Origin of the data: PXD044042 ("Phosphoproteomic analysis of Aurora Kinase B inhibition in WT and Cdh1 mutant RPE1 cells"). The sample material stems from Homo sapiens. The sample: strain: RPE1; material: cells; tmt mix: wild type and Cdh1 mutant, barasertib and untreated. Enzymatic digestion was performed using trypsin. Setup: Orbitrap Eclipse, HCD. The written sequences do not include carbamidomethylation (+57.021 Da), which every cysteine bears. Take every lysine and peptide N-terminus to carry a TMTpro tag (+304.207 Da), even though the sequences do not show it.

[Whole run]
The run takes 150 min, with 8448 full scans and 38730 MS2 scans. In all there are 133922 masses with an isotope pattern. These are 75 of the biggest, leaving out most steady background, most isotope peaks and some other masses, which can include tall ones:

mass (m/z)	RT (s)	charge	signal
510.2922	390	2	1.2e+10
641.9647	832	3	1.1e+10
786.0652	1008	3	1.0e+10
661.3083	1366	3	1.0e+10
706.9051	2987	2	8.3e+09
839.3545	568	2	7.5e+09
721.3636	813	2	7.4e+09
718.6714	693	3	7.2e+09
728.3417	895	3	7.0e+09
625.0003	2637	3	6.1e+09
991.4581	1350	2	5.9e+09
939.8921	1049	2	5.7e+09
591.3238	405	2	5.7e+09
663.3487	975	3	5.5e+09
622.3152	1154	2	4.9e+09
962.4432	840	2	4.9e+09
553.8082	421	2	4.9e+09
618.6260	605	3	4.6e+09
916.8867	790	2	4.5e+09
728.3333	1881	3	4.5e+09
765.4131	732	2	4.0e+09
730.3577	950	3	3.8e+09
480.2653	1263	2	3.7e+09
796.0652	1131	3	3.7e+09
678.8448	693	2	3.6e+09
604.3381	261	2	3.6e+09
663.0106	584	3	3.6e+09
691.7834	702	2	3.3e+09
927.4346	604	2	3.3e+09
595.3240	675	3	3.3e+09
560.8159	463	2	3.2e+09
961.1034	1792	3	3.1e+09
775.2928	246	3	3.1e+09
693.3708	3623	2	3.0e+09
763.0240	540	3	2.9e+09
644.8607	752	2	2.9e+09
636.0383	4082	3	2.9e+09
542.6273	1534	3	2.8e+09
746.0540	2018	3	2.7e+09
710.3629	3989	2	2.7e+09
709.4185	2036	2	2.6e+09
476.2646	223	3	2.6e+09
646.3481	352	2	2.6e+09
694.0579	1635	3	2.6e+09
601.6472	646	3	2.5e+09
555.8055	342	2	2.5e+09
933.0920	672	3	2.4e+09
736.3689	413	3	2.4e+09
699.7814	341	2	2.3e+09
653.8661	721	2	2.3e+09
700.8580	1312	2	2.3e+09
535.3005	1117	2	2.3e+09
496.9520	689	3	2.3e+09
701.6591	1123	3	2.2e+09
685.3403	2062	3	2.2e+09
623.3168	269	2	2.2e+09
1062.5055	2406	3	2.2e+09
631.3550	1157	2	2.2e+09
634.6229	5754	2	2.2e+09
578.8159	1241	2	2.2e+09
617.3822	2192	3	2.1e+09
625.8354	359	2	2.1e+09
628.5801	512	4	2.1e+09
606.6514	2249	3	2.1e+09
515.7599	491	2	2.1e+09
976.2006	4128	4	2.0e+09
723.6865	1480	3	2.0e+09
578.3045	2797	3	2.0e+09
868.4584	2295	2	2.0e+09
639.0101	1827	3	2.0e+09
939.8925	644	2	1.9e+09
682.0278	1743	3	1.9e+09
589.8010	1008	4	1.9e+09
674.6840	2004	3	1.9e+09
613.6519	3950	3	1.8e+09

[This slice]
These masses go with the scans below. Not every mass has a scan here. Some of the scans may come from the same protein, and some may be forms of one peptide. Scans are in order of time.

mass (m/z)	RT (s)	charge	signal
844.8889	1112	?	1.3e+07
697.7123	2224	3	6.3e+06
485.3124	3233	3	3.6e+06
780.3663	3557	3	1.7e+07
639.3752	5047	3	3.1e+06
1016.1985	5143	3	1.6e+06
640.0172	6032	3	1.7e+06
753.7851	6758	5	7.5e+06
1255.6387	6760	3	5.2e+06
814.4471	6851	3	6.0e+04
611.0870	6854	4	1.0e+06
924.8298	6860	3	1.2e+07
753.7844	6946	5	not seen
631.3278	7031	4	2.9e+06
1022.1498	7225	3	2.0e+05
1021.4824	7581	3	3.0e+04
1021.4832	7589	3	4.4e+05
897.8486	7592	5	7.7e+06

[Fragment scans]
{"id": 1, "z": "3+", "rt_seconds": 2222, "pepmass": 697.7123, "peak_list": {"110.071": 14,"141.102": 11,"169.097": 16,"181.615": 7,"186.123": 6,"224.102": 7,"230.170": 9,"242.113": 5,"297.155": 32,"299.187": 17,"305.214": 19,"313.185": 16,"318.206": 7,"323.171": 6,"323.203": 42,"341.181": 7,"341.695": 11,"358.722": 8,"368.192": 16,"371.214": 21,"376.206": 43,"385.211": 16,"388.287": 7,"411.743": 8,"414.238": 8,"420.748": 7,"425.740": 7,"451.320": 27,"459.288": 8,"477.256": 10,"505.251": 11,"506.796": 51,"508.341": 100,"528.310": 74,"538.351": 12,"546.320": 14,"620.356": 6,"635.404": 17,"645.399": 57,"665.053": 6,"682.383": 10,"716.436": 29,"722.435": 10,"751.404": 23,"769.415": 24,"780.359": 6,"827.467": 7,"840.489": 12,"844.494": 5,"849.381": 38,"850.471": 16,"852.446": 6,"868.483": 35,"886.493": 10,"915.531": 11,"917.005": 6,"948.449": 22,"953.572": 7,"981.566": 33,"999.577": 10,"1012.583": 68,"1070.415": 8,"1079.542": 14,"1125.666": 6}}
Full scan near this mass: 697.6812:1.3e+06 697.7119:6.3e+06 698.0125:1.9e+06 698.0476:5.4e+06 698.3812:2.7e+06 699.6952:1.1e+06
Sequence: PGS(+79.97)PGSVIPAQAHGK
Confidence: 0.99
Lower-ranked matches: none in contention
Source protein: Inactive histone-lysine N-methyltransferase 2E (KMT2E, Q8IZD2)
Assignments: {"508.341": "y2", "528.310": "b3-H3PO4", "1012.583": "y7", "645.399": "y3", "506.796": "y7^2", "323.203": "y3^2", "849.381": "b6-H2O", "868.483": "b7-H3PO4", "981.566": "b8-H3PO4", "297.155": "int(PAQ)", "716.436": "y4", "451.320": "y1", "769.415": "b6-H3PO4", "948.449": "b7-H2O", "305.214": "cleaved tag", "169.097": "int(PA)", "368.192": "int(PAQA)", "110.071": "imm. H", "1079.542": "b8", "915.531": "y6", "141.102": "int(PA-CO)", "505.251": "int(PAQAH)", "682.383": "b5-H3PO4", "358.722": "y4^2", "414.238": "y5-NH3^2", "459.288": "b2", "224.102": "int(PGS-H2O)", "341.181": "int(PGSV)", "827.467": "y5-NH3", "665.053": "p-H3PO4^3", "780.359": "b5", "1125.666": "y8", "844.494": "y5", "242.113": "int(PGS)"}

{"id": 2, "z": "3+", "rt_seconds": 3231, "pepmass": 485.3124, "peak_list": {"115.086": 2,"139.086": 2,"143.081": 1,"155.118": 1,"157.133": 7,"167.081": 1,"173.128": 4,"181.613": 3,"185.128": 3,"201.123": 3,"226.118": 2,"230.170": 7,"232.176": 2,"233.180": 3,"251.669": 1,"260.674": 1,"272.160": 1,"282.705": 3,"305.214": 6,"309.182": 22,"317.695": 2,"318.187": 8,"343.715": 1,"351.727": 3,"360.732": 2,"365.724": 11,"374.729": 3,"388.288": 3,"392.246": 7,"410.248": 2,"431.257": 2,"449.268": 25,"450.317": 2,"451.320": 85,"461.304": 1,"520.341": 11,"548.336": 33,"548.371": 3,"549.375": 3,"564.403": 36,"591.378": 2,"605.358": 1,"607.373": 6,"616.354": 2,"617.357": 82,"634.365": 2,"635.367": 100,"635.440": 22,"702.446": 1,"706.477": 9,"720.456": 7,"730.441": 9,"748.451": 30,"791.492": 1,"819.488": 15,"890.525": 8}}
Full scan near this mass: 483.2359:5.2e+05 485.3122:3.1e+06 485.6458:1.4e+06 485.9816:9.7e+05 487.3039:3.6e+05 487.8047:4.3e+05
Sequence: SGVSLAALK
Confidence: 0.99
Lower-ranked matches: none in contention
Source protein: Histone H1.4 (H1-4, P10412) (or a close relative)
Assignments: {"635.367": "b4", "451.320": "y1", "617.357": "b4-H2O", "564.403": "y2", "548.336": "b3", "748.451": "b5", "449.268": "b2", "635.440": "y3", "819.488": "b6", "520.341": "a3", "730.441": "b5-H2O", "706.477": "y4", "890.525": "b7", "720.456": "a5", "157.133": "int(LA-CO)", "392.246": "b1", "305.214": "cleaved tag", "607.373": "a4", "173.128": "int(SL-CO)", "185.128": "int(LA)", "201.123": "int(SL)", "282.705": "y2^2", "115.086": "int(AA-CO)", "431.257": "b2-H2O", "272.160": "int(SLA)", "791.492": "a6", "143.081": "int(AA)"}

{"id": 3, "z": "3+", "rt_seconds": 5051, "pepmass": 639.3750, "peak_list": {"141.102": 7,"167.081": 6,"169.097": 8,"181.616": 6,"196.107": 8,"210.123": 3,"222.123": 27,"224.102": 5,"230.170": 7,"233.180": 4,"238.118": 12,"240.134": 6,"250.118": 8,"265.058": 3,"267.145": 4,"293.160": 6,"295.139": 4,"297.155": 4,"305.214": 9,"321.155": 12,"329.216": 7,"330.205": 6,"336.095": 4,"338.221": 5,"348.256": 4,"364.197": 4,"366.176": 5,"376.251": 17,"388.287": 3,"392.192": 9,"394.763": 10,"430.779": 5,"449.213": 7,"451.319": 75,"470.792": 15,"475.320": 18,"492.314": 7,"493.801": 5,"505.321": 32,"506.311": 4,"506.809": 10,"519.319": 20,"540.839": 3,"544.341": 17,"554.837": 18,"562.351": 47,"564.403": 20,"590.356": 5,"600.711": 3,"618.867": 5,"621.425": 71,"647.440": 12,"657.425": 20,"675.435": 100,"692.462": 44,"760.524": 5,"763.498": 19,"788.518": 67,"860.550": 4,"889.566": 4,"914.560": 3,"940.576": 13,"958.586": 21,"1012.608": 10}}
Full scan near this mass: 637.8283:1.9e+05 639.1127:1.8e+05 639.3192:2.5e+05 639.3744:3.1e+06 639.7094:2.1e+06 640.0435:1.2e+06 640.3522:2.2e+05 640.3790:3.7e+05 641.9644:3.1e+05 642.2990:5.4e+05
Sequence: AVSLLTS(+79.97)PAAGIK
Confidence: 0.98
Lower-ranked matches: none in contention
Source protein: Nuclear protein MDM1 (MDM1, Q8TC05)
Assignments: {"675.435": "b4", "451.319": "y1", "621.425": "y3", "788.518": "b5", "562.351": "b3", "692.462": "y4", "958.586": "b7-H3PO4", "657.425": "b4-H2O", "564.403": "y2", "763.498": "y5", "475.320": "b2", "544.341": "b3-H2O", "376.251": "b1", "647.440": "a4", "305.214": "cleaved tag", "169.097": "int(PA)", "141.102": "int(PA-CO)", "240.134": "int(PAA)", "760.524": "a5", "430.779": "y6^2", "338.221": "y4-NH3^2", "889.566": "b6", "297.155": "int(PAAG)", "860.550": "y6", "336.095": "int(S(+79.97)PA)", "348.256": "a1", "265.058": "int(S(+79.97)P)"}

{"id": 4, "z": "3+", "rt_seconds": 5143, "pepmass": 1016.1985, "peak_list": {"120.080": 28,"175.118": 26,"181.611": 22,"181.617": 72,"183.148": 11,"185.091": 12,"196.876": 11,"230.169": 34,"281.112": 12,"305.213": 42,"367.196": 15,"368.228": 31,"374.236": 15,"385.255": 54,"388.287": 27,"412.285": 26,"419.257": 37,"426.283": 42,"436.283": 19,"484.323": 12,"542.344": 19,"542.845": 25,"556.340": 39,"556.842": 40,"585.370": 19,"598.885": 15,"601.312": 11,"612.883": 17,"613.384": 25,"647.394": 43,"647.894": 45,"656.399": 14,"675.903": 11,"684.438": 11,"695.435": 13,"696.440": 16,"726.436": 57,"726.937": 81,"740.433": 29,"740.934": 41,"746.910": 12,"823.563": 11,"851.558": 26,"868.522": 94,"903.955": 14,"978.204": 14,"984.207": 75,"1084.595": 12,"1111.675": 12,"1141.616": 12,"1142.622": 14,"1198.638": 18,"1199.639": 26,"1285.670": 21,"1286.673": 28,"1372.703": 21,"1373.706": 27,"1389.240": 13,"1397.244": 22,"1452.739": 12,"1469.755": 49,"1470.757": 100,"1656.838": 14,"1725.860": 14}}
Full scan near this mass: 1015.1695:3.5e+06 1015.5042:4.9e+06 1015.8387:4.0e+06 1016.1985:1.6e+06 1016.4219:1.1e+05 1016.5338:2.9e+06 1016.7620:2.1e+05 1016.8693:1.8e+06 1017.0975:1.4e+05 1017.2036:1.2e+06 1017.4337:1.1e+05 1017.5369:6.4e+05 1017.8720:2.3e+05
Sequence: NKPYIS(+79.97)WPSSGGSEPSVTVPLR
Confidence: 0.99
Lower-ranked matches: none in contention
Source protein: Serine/threonine-protein kinase MRCK beta (CDC42BPB, Q9Y5S2)
Assignments: {"868.522": "y8", "385.255": "y3", "1469.755": "y15", "647.894": "b6-H3PO4^2 iso1", "647.394": "b6-H3PO4^2", "426.283": "b2^2", "305.213": "cleaved tag", "740.934": "b7-H3PO4^2 iso1", "556.842": "b4^2 iso1", "556.340": "b4^2", "419.257": "b1", "368.228": "y3-NH3", "740.433": "b7-H3PO4^2", "1286.673": "y13 iso1", "1373.706": "y14 iso1", "175.118": "y1", "1199.639": "y12 iso1", "851.558": "b2", "613.384": "b5^2 iso1", "1372.703": "y14", "1285.670": "y13", "585.370": "y5", "1198.638": "y12", "612.883": "b5^2", "1142.622": "y11 iso1", "1141.616": "y11", "1111.675": "b4", "484.323": "y4", "1084.595": "y10", "1452.739": "y15-NH3", "684.438": "y6", "823.563": "a2"}

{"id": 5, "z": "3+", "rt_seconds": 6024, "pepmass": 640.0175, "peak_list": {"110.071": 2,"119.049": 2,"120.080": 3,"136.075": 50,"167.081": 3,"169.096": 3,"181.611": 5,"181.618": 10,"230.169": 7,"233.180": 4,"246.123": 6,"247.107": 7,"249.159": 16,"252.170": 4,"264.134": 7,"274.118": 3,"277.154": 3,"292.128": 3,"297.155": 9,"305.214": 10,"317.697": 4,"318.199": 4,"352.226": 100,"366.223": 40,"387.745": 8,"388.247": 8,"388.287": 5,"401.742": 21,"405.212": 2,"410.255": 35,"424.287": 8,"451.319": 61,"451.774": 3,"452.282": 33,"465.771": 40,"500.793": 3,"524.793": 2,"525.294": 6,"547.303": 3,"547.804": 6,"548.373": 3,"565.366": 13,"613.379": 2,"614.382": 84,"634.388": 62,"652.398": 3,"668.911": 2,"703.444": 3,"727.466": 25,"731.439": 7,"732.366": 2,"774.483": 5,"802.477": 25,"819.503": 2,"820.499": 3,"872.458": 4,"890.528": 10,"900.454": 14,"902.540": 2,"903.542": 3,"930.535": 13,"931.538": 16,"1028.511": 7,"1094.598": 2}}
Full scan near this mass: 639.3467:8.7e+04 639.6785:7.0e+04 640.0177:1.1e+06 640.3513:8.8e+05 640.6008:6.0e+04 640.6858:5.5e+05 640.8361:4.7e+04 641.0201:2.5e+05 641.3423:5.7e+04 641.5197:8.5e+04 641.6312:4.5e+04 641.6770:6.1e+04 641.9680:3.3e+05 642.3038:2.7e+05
Sequence: FLS(+79.97)PAQYLYK
Confidence: 0.99
Lower-ranked matches: none in contention
Source protein: Nuclear protein MDM1 (MDM1, Q8TC05)
Assignments: {"614.382": "y2", "634.388": "b3-H3PO4", "451.319": "y1", "136.075": "imm. Y", "452.282": "b1", "727.466": "y3", "802.477": "b5-H3PO4", "249.159": "int(YL-CO)", "900.454": "b5", "565.366": "b2", "930.535": "b6-H3PO4", "890.528": "y4", "305.214": "cleaved tag", "297.155": "int(PAQ)", "424.287": "a1", "731.439": "b4-H3PO4", "264.134": "int(QY-CO)", "1028.511": "b6", "872.458": "a5", "292.128": "int(QY)", "277.154": "int(YL)", "120.080": "imm. F", "169.096": "int(PA)", "732.366": "b3", "405.212": "int(QYL)"}

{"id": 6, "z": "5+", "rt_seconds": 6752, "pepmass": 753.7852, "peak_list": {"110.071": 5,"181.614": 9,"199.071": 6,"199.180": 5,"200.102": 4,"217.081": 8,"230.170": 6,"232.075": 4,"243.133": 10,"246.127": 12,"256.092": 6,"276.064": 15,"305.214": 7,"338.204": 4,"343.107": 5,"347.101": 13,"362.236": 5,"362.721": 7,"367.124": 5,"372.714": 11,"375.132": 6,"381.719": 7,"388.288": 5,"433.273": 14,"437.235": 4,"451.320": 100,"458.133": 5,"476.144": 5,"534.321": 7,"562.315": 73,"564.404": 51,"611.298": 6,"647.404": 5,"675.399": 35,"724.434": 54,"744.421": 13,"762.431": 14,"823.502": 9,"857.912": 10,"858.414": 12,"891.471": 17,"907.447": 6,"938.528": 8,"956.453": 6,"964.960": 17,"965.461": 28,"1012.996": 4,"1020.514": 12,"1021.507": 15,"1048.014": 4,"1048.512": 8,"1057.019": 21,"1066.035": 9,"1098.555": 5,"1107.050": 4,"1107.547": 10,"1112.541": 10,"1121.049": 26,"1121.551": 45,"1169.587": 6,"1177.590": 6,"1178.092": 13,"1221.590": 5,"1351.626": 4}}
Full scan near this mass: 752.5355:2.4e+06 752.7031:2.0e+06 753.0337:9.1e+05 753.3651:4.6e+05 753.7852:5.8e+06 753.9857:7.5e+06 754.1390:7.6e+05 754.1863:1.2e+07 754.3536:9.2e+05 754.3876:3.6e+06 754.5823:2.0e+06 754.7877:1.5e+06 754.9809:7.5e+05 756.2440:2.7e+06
Sequence: GAEISEENSEGGLHVDLAQIIEACDVCLK
Confidence: 0.99
Lower-ranked matches: none in contention
Source protein: Eukaryotic translation initiation factor 3 subunit M (EIF3M, Q7L2H7)
Assignments: {"451.320": "y1", "562.315": "b3", "724.434": "y3", "564.404": "y2", "1121.551": "b19^2 iso1", "675.399": "b4", "965.461": "b16^2 iso1", "1121.049": "b19^2", "1057.019": "b18^2", "891.471": "b6", "964.960": "b16^2", "1021.507": "b17^2", "276.064": "int(CD)", "762.431": "b5", "433.273": "b2", "1178.092": "b20^2 iso1", "347.101": "int(ACD)", "744.421": "b5-H2O", "858.414": "b14^2 iso1", "1020.514": "b7", "243.133": "int(EI)", "857.912": "b14^2", "1112.541": "b19-NH3^2", "823.502": "y4", "1048.512": "b18-NH3^2", "938.528": "y5", "217.081": "int(SE)", "305.214": "cleaved tag", "534.321": "a3", "362.721": "y3^2", "907.447": "b15^2", "199.071": "int(SE-H2O)", "956.453": "b16-NH3^2", "1177.590": "b20^2", "1169.587": "y7", "375.132": "int(CDV)", "476.144": "int(EACD)", "1098.555": "y6", "647.404": "a4", "110.071": "imm. H", "1221.590": "b9", "362.236": "b1", "232.075": "int(AC)", "1012.996": "b17-NH3^2", "1048.014": "b18-H2O^2", "200.102": "int(AQ)"}

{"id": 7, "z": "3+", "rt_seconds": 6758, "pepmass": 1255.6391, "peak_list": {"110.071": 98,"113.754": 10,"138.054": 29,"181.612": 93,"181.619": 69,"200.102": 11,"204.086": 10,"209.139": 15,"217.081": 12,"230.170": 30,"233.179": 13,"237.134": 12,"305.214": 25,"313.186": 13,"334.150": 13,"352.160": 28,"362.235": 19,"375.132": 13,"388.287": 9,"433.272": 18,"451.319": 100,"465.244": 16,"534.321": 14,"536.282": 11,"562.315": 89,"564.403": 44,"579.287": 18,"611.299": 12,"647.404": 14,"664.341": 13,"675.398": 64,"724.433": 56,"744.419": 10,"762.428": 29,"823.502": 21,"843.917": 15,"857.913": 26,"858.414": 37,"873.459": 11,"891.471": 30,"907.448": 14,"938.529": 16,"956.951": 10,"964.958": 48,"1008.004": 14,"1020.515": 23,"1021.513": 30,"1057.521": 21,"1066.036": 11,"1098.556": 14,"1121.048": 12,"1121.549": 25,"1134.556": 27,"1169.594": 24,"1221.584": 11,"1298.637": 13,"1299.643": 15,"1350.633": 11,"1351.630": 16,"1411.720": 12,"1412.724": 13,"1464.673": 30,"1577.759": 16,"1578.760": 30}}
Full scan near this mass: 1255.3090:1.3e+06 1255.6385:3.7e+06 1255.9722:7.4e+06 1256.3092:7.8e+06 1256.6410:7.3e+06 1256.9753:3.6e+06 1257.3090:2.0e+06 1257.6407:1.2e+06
The same neutral mass as scan 6, at another charge and at about the same time. Shared peaks include scan 6's b19^2, y1, y2, y3, y4, y5, y6 and y7.
Sequence: GAEISEENSEGGLHVDLAQIIEACDVCLK
Confidence: 0.99
Lower-ranked matches: none in contention
Source protein: Eukaryotic translation initiation factor 3 subunit M (EIF3M, Q7L2H7)
Assignments: {"451.319": "y1", "110.071": "imm. H", "562.315": "b3", "675.398": "b4", "724.433": "y3", "964.958": "b16^2", "564.403": "y2", "858.414": "b14^2 iso1", "1464.673": "b12", "891.471": "b6", "762.428": "b5", "352.160": "int(HVD)", "1134.556": "b8", "857.913": "b14^2", "305.214": "cleaved tag", "1121.549": "b19^2 iso1", "1169.594": "y7", "1020.515": "b7", "823.502": "y4", "362.235": "b1", "433.272": "b2", "938.529": "y5", "1351.630": "b10 iso1", "1577.759": "b13", "465.244": "int(LHVD)", "209.139": "int(HV-CO)", "1299.643": "y8 iso1", "1098.556": "y6", "534.321": "a3", "907.448": "b15^2", "647.404": "a4", "375.132": "int(CDV)", "1298.637": "y8", "313.186": "int(LAQ)", "1412.724": "y9 iso1", "237.134": "int(HV)", "217.081": "int(SE)", "1411.720": "y9", "1121.048": "b19^2", "1350.633": "b10", "873.459": "b6-H2O", "1221.584": "b9", "200.102": "int(AQ)", "744.419": "b5-H2O"}

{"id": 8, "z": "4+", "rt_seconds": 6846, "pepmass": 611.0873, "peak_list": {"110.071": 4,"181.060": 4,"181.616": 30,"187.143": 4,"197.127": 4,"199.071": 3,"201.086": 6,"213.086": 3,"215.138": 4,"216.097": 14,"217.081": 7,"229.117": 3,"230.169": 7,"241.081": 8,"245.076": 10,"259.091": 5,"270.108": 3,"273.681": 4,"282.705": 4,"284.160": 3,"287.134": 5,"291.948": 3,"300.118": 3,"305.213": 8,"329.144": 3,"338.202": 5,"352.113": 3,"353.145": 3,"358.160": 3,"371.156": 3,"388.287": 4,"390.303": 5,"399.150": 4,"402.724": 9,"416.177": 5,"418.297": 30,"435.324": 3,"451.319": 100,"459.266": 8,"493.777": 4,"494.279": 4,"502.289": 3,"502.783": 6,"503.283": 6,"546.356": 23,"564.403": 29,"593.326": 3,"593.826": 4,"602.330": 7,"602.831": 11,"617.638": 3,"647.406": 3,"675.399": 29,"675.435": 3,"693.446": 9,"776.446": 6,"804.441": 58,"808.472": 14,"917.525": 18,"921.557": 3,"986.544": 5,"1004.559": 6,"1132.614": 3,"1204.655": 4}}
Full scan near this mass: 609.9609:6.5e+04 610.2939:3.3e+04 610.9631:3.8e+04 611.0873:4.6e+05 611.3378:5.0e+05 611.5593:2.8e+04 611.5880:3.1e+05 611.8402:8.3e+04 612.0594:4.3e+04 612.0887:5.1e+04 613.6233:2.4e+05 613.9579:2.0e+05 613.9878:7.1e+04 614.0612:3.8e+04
Sequence: LQEELSQAESTIDELK
Confidence: 0.99
Lower-ranked matches: none in contention
Source protein: Dynactin subunit 1 (DCTN1, Q14203)
Assignments: {"451.319": "y1", "804.441": "b4", "418.297": "b1", "675.399": "b3", "564.403": "y2", "546.356": "b2", "917.525": "b5", "808.472": "y4", "216.097": "int(SQ)", "245.076": "int(DE)", "693.446": "y3", "305.213": "cleaved tag", "241.081": "int(EE-H2O)", "217.081": "int(ES)", "1004.559": "b6", "201.086": "int(AE)", "776.446": "a4", "259.091": "int(EE)", "986.544": "b6-H2O", "416.177": "int(SQAE)", "390.303": "a1", "287.134": "int(SQA)", "187.143": "int(TI-CO)", "197.127": "int(TI-H2O)", "215.138": "int(TI)", "282.705": "y2^2", "675.435": "y3-H2O", "1132.614": "b7", "229.117": "int(ID)", "358.160": "int(IDE)", "647.406": "a3", "921.557": "y5", "199.071": "int(ES-H2O)", "329.144": "int(QAE)"}

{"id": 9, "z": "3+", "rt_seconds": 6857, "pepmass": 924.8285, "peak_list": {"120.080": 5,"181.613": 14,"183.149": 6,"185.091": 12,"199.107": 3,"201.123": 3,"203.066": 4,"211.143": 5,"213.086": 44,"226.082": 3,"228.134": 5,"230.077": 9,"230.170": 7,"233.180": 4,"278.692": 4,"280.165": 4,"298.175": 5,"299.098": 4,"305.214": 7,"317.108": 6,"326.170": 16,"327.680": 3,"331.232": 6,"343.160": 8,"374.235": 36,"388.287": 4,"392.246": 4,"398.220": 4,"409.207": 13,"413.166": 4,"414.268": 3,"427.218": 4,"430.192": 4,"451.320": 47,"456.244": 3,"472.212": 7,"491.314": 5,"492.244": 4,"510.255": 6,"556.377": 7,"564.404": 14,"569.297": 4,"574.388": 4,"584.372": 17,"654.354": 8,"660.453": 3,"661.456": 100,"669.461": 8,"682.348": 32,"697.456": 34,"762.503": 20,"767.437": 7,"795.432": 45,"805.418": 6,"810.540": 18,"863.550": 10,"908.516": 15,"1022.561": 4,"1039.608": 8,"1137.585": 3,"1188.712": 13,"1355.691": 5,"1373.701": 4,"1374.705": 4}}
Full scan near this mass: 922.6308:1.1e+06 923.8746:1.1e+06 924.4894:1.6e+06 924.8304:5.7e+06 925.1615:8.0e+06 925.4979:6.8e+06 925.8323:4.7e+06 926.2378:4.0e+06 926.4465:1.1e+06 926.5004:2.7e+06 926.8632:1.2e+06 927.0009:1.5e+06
Sequence: S(+79.97)PLLLNDSCSLPDLTTPLK
Confidence: 0.99
Lower-ranked matches: none in contention
Source protein: Inactive histone-lysine N-methyltransferase 2E (KMT2E, Q8IZD2)
Assignments: {"661.456": "y3", "451.320": "y1", "795.432": "b4", "213.086": "int(PD)", "697.456": "b4-H3PO4", "682.348": "b3", "762.503": "y4", "810.540": "b5-H3PO4", "584.372": "b3-H3PO4", "326.170": "int(LPD)", "908.516": "b5", "564.404": "y2", "1188.712": "y8", "185.091": "int(PD-CO)", "863.550": "y5", "230.077": "int(ND)", "654.354": "a3", "343.160": "int(LND)", "1039.608": "b7-H3PO4", "305.214": "cleaved tag", "767.437": "a4", "472.212": "b1", "317.108": "int(NDS)", "183.149": "int(PL-CO)", "331.232": "y3^2", "298.175": "int(SLP)", "211.143": "int(PL)", "228.134": "int(LN)", "1022.561": "b6", "299.098": "int(NDS-H2O)", "427.218": "int(PDLT)", "430.192": "int(LNDS)", "1374.705": "b10-H3PO4 iso1", "280.165": "int(SLP-H2O)", "1373.701": "b10-H3PO4", "203.066": "int(DS)", "456.244": "int(LLND)", "199.107": "int(TP)", "1137.585": "b7", "201.123": "int(SL)"}

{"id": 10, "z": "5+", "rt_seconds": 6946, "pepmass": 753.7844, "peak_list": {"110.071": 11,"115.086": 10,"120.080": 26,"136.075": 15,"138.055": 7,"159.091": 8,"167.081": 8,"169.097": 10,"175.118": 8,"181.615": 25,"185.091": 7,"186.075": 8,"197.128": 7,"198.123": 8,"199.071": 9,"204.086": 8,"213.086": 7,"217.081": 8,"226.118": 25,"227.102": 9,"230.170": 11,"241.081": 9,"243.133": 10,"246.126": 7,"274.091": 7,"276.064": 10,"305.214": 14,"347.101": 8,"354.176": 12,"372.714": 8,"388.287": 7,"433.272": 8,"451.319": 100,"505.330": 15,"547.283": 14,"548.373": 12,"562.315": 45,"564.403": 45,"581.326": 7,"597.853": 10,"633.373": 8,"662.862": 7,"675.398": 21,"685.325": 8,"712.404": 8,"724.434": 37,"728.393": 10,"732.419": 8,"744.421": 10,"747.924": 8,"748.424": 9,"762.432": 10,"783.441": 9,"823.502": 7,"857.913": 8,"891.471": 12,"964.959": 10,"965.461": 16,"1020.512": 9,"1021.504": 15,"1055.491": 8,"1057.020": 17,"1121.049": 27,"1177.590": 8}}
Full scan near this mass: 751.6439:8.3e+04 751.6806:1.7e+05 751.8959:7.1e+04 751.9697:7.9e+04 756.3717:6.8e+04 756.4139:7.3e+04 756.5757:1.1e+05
Same precursor as scan 6, but 3 min later. Shared peaks include scan 6's b17^2, b18^2, b19^2, b20^2, y1, y2, y3 and y4.
Sequence: GAEISEENSEGGLHVDLAQIIEACDVCLK
Confidence: 0.99
Lower-ranked matches: none in contention
Source protein: Eukaryotic translation initiation factor 3 subunit M (EIF3M, Q7L2H7)
Assignments: {"451.319": "y1", "564.403": "y2", "562.315": "b3", "724.434": "y3", "1121.049": "b19^2", "675.398": "b4", "1057.020": "b18^2", "965.461": "b16^2 iso1", "1021.504": "b17^2", "305.214": "cleaved tag", "891.471": "b6", "110.071": "imm. H", "964.959": "b16^2", "762.432": "b5", "744.421": "b5-H2O", "276.064": "int(CD)", "243.133": "int(EI)", "1020.512": "b7", "199.071": "int(SE-H2O)", "217.081": "int(SE)", "1177.590": "b20^2", "433.272": "b2", "857.913": "b14^2", "347.101": "int(ACD)", "823.502": "y4"}

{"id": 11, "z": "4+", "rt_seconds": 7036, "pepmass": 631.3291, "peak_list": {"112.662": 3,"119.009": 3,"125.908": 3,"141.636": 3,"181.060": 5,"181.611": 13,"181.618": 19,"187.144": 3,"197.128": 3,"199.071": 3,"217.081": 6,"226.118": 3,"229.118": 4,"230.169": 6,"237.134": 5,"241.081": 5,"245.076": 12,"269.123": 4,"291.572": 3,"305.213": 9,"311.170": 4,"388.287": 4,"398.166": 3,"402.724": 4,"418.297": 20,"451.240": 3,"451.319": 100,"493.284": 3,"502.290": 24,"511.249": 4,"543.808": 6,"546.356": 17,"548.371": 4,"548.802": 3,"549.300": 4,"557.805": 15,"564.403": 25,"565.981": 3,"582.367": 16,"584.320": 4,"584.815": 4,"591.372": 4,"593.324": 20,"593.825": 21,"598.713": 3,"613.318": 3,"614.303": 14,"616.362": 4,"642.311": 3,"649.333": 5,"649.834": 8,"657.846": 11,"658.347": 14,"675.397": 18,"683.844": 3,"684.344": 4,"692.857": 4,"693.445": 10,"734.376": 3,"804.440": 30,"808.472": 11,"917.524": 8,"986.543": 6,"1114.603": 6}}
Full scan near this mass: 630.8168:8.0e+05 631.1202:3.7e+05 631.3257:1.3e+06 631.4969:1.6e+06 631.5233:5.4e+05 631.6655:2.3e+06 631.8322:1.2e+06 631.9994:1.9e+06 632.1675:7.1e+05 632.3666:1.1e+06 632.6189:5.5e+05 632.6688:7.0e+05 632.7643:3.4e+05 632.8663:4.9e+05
Sequence: LQEELS(+79.97)QAESTIDELK at M+1
Confidence: 0.99
Lower-ranked matches: none in contention
Source protein: Dynactin subunit 1 (DCTN1, Q14203)
Assignments: {"451.319": "y1", "804.440": "b4", "564.403": "y2", "418.297": "b1", "675.397": "b3", "546.356": "b2", "245.076": "int(DE)", "808.472": "y4", "693.445": "y3", "305.213": "cleaved tag", "917.524": "b5", "986.543": "b6-H3PO4", "217.081": "int(ES)", "1114.603": "b7-H3PO4", "229.118": "int(ID)", "199.071": "int(ES-H2O)"}

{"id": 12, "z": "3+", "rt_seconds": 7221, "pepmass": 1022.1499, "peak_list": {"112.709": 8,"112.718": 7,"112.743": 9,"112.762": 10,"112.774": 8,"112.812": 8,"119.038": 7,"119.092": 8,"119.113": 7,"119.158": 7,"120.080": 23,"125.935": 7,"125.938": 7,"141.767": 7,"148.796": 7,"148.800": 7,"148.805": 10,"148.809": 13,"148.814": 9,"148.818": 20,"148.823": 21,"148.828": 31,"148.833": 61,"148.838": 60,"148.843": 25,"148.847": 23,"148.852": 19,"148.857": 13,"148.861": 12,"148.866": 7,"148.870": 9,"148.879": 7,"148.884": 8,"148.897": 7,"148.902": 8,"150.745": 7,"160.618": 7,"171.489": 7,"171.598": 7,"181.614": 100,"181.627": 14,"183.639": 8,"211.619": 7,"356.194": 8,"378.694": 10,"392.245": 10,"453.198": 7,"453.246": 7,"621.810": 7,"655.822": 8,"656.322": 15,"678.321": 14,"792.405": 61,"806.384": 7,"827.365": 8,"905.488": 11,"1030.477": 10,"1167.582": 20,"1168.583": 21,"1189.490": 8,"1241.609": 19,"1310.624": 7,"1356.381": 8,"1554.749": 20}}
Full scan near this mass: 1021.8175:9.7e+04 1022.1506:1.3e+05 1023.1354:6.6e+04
Sequence: SPSTDIFDMIPFS(+79.97)PISHQSSMPTR at M+2
Confidence: 0.80
Lower-ranked matches: SPSTDIFDMIPFSPIS(+79.97)HQSSMPTR at M+2 (0.10)
Source protein: PTB domain-containing engulfment adapter protein 1 (GULP1, Q9UBP9)
Assignments for the first candidate: {"792.405": "b5", "120.080": "imm. F", "1168.583": "b8 iso1", "1167.582": "b8", "678.321": "y6", "905.488": "b6", "1030.477": "y9", "392.245": "b1", "356.194": "y3-NH3", "806.384": "y7"}

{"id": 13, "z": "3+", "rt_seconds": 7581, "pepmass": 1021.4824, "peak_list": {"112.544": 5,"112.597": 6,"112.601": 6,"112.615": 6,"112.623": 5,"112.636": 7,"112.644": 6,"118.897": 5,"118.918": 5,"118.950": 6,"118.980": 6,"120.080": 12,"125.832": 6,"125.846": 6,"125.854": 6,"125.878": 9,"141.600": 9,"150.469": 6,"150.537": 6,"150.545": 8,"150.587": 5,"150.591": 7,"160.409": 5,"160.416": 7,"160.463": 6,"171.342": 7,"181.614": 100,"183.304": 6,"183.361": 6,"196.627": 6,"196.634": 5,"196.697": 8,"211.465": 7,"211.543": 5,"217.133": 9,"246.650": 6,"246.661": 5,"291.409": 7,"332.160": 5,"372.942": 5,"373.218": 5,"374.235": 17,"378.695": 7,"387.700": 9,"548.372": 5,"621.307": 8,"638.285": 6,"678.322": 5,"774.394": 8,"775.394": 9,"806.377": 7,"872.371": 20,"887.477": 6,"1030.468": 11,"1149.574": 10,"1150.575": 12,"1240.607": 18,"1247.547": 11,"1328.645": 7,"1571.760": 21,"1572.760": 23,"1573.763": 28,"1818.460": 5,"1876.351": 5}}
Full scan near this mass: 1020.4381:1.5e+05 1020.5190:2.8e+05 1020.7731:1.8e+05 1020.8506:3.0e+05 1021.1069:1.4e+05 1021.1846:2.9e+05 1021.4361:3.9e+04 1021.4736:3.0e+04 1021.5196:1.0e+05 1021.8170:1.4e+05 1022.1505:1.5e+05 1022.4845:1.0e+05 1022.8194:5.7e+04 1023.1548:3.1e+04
Sequence: S(+79.97)PSTDIFDMIPFSPISHQSSMPTR
Confidence: 0.90
Lower-ranked matches: none in contention
Source protein: PTB domain-containing engulfment adapter protein 1 (GULP1, Q9UBP9)
Assignments: {"1573.763": "y14 iso2", "1572.760": "y14 iso1", "1571.760": "y14", "872.371": "b5", "1240.607": "y11", "120.080": "imm. F", "1150.575": "b8-H3PO4 iso1", "1030.468": "y9", "1247.547": "b8", "1149.574": "b8-H3PO4", "774.394": "b5-H3PO4", "806.377": "y7", "638.285": "b3-H2O", "887.477": "b6-H3PO4", "678.322": "y6", "332.160": "int(PFS)", "373.218": "y3"}

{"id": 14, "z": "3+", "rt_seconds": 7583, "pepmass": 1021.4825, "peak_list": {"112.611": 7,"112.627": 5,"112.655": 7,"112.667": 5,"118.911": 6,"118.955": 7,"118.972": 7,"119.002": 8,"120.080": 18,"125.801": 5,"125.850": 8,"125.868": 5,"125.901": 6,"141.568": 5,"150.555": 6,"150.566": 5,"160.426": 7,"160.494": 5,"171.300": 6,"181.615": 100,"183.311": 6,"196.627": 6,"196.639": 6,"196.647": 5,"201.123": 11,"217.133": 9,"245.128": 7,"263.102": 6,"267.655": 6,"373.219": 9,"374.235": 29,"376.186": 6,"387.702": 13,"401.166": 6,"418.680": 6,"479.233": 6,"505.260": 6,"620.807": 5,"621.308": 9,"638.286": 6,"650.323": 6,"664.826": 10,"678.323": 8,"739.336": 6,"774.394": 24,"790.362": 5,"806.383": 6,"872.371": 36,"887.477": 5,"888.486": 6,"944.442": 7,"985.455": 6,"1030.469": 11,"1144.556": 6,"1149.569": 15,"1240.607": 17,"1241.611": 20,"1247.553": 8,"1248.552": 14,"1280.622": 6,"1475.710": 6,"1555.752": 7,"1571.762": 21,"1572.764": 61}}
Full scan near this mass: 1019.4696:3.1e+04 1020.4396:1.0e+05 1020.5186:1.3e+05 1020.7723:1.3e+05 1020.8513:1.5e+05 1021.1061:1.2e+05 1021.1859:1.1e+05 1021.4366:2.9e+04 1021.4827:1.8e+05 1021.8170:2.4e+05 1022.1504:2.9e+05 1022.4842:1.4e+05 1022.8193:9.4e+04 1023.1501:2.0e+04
Same precursor as scan 13 and at about the same time. Shared peaks include scan 13's b5, b8, y3, y6, y7, y9, y11 and y14.
Sequence: S(+79.97)PSTDIFDMIPFSPISHQSSMPTR
Confidence: 0.90
Lower-ranked matches: none in contention
Source protein: PTB domain-containing engulfment adapter protein 1 (GULP1, Q9UBP9)
Assignments: {"872.371": "b5", "774.394": "b5-H3PO4", "1571.762": "y14", "1241.611": "y11 iso1", "120.080": "imm. F", "1240.607": "y11", "1149.569": "b8-H3PO4", "1030.469": "y9", "373.219": "y3", "1247.553": "b8", "678.323": "y6", "806.383": "y7", "650.323": "int(PISHQS)", "638.286": "b3-H2O", "401.166": "int(PSTD)", "739.336": "b4-H2O", "376.186": "int(DIF)", "985.455": "b6", "1280.622": "b9-H3PO4", "887.477": "b6-H3PO4", "620.807": "y11^2"}

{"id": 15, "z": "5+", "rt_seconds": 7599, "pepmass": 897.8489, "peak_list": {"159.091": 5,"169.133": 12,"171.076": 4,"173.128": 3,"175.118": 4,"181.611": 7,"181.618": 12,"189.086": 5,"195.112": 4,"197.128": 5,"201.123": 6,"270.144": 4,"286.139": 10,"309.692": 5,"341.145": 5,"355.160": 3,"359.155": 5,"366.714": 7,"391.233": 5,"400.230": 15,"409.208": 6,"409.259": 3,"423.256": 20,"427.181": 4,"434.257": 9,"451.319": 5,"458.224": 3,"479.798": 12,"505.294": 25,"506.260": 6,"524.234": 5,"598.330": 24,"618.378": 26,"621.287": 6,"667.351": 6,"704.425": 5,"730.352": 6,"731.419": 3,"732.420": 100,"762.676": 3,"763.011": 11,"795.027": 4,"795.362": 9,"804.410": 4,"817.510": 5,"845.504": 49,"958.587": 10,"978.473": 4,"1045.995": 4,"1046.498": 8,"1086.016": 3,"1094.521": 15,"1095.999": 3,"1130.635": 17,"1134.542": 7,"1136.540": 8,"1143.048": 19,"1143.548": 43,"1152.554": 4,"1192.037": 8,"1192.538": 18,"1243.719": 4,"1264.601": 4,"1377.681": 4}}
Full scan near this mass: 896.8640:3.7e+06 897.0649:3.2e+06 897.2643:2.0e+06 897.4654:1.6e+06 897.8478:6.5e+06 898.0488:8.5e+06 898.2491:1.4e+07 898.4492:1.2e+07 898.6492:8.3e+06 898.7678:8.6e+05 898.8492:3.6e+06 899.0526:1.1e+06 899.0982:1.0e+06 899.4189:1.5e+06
Sequence: EALNIIGDISTSTVSTPVPPPVDDTWLQSASSHS(+79.97)PTPQR
Confidence: 0.98
Lower-ranked matches: none in contention
Source protein: Dynamin-2 (DNM2, P50570)
Assignments: {"732.420": "b4", "845.504": "b5", "1143.548": "y21-H3PO4^2 iso1", "618.378": "b3", "505.294": "b2", "598.330": "y5", "1143.048": "y21-H3PO4^2", "1192.538": "y21^2 iso1", "1130.635": "b8", "1094.521": "y20-H3PO4^2", "400.230": "y3", "169.133": "int(PV-CO)", "958.587": "b6", "286.139": "int(IGD)", "434.257": "b1", "795.362": "y21^3 iso1", "1192.037": "y21^2", "1136.540": "y11-H3PO4", "1046.498": "y19-H3PO4^2 iso1", "409.208": "int(PPVD)", "506.260": "int(PPPVD)", "621.287": "int(PPPVDD)", "201.123": "int(IS)", "667.351": "y6-H3PO4", "817.510": "a5", "159.091": "imm. W", "524.234": "int(PPVDD)", "704.425": "a4", "197.128": "int(PV)", "391.233": "int(PVPP)", "189.086": "int(ST)", "1243.719": "b9", "175.118": "y1", "804.410": "y7-H3PO4", "195.112": "int(PP)", "171.076": "int(ST-H2O)", "795.027": "y21^3", "1377.681": "y13-H3PO4", "427.181": "int(PVDD)", "1045.995": "y19-H3PO4^2", "978.473": "y9-H3PO4", "1264.601": "y12-H3PO4", "762.676": "y20^3", "173.128": "int(IS-CO)"}

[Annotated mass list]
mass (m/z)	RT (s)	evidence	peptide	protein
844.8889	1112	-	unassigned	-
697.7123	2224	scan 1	PGS(+79.97)PGSVIPAQAHGK	KMT2E
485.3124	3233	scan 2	SGVSLAALK	H1-4 (or a close relative)
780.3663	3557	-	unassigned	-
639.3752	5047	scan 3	AVSLLTS(+79.97)PAAGIK	MDM1
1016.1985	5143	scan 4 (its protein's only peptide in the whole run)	NKPYIS(+79.97)WPSSGGSEPSVTVPLR	CDC42BPB (rests on one peptide)
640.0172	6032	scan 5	FLS(+79.97)PAQYLYK	MDM1
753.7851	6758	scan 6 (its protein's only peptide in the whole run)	GAEISEENSEGGLHVDLAQIIEACDVCLK	EIF3M (rests on one peptide)
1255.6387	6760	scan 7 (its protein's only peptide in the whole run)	GAEISEENSEGGLHVDLAQIIEACDVCLK	EIF3M (rests on one peptide)
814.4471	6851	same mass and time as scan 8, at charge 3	LQEELSQAESTIDELK	DCTN1
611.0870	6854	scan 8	LQEELSQAESTIDELK	DCTN1
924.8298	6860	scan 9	S(+79.97)PLLLNDSCSLPDLTTPLK	KMT2E
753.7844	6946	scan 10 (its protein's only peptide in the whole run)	GAEISEENSEGGLHVDLAQIIEACDVCLK	EIF3M (rests on one peptide)
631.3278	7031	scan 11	LQEELS(+79.97)QAESTIDELK at M+1	DCTN1
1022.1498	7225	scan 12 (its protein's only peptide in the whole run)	SPSTDIFDMIPFS(+79.97)PISHQSSMPTR at M+2 (site uncertain)	GULP1 (rests on one peptide)
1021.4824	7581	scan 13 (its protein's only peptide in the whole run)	S(+79.97)PSTDIFDMIPFSPISHQSSMPTR	GULP1 (rests on one peptide)
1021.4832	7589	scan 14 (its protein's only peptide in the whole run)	S(+79.97)PSTDIFDMIPFSPISHQSSMPTR	GULP1 (rests on one peptide)
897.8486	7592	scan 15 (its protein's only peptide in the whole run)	EALNIIGDISTSTVSTPVPPPVDDTWLQSASSHS(+79.97)PTPQR	DNM2 (rests on one peptide)

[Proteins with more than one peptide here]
- Scans 1 and 9: 2 peptides of Inactive histone-lysine N-methyltransferase 2E (KMT2E, Q8IZD2). These scans cover residues 854-872 and 1357-1371 of its 1858 residues.
- Scans 3 and 5: 2 peptides of Nuclear protein MDM1 (MDM1, Q8TC05). These scans cover residues 312-321 and 578-590 of its 714 residues.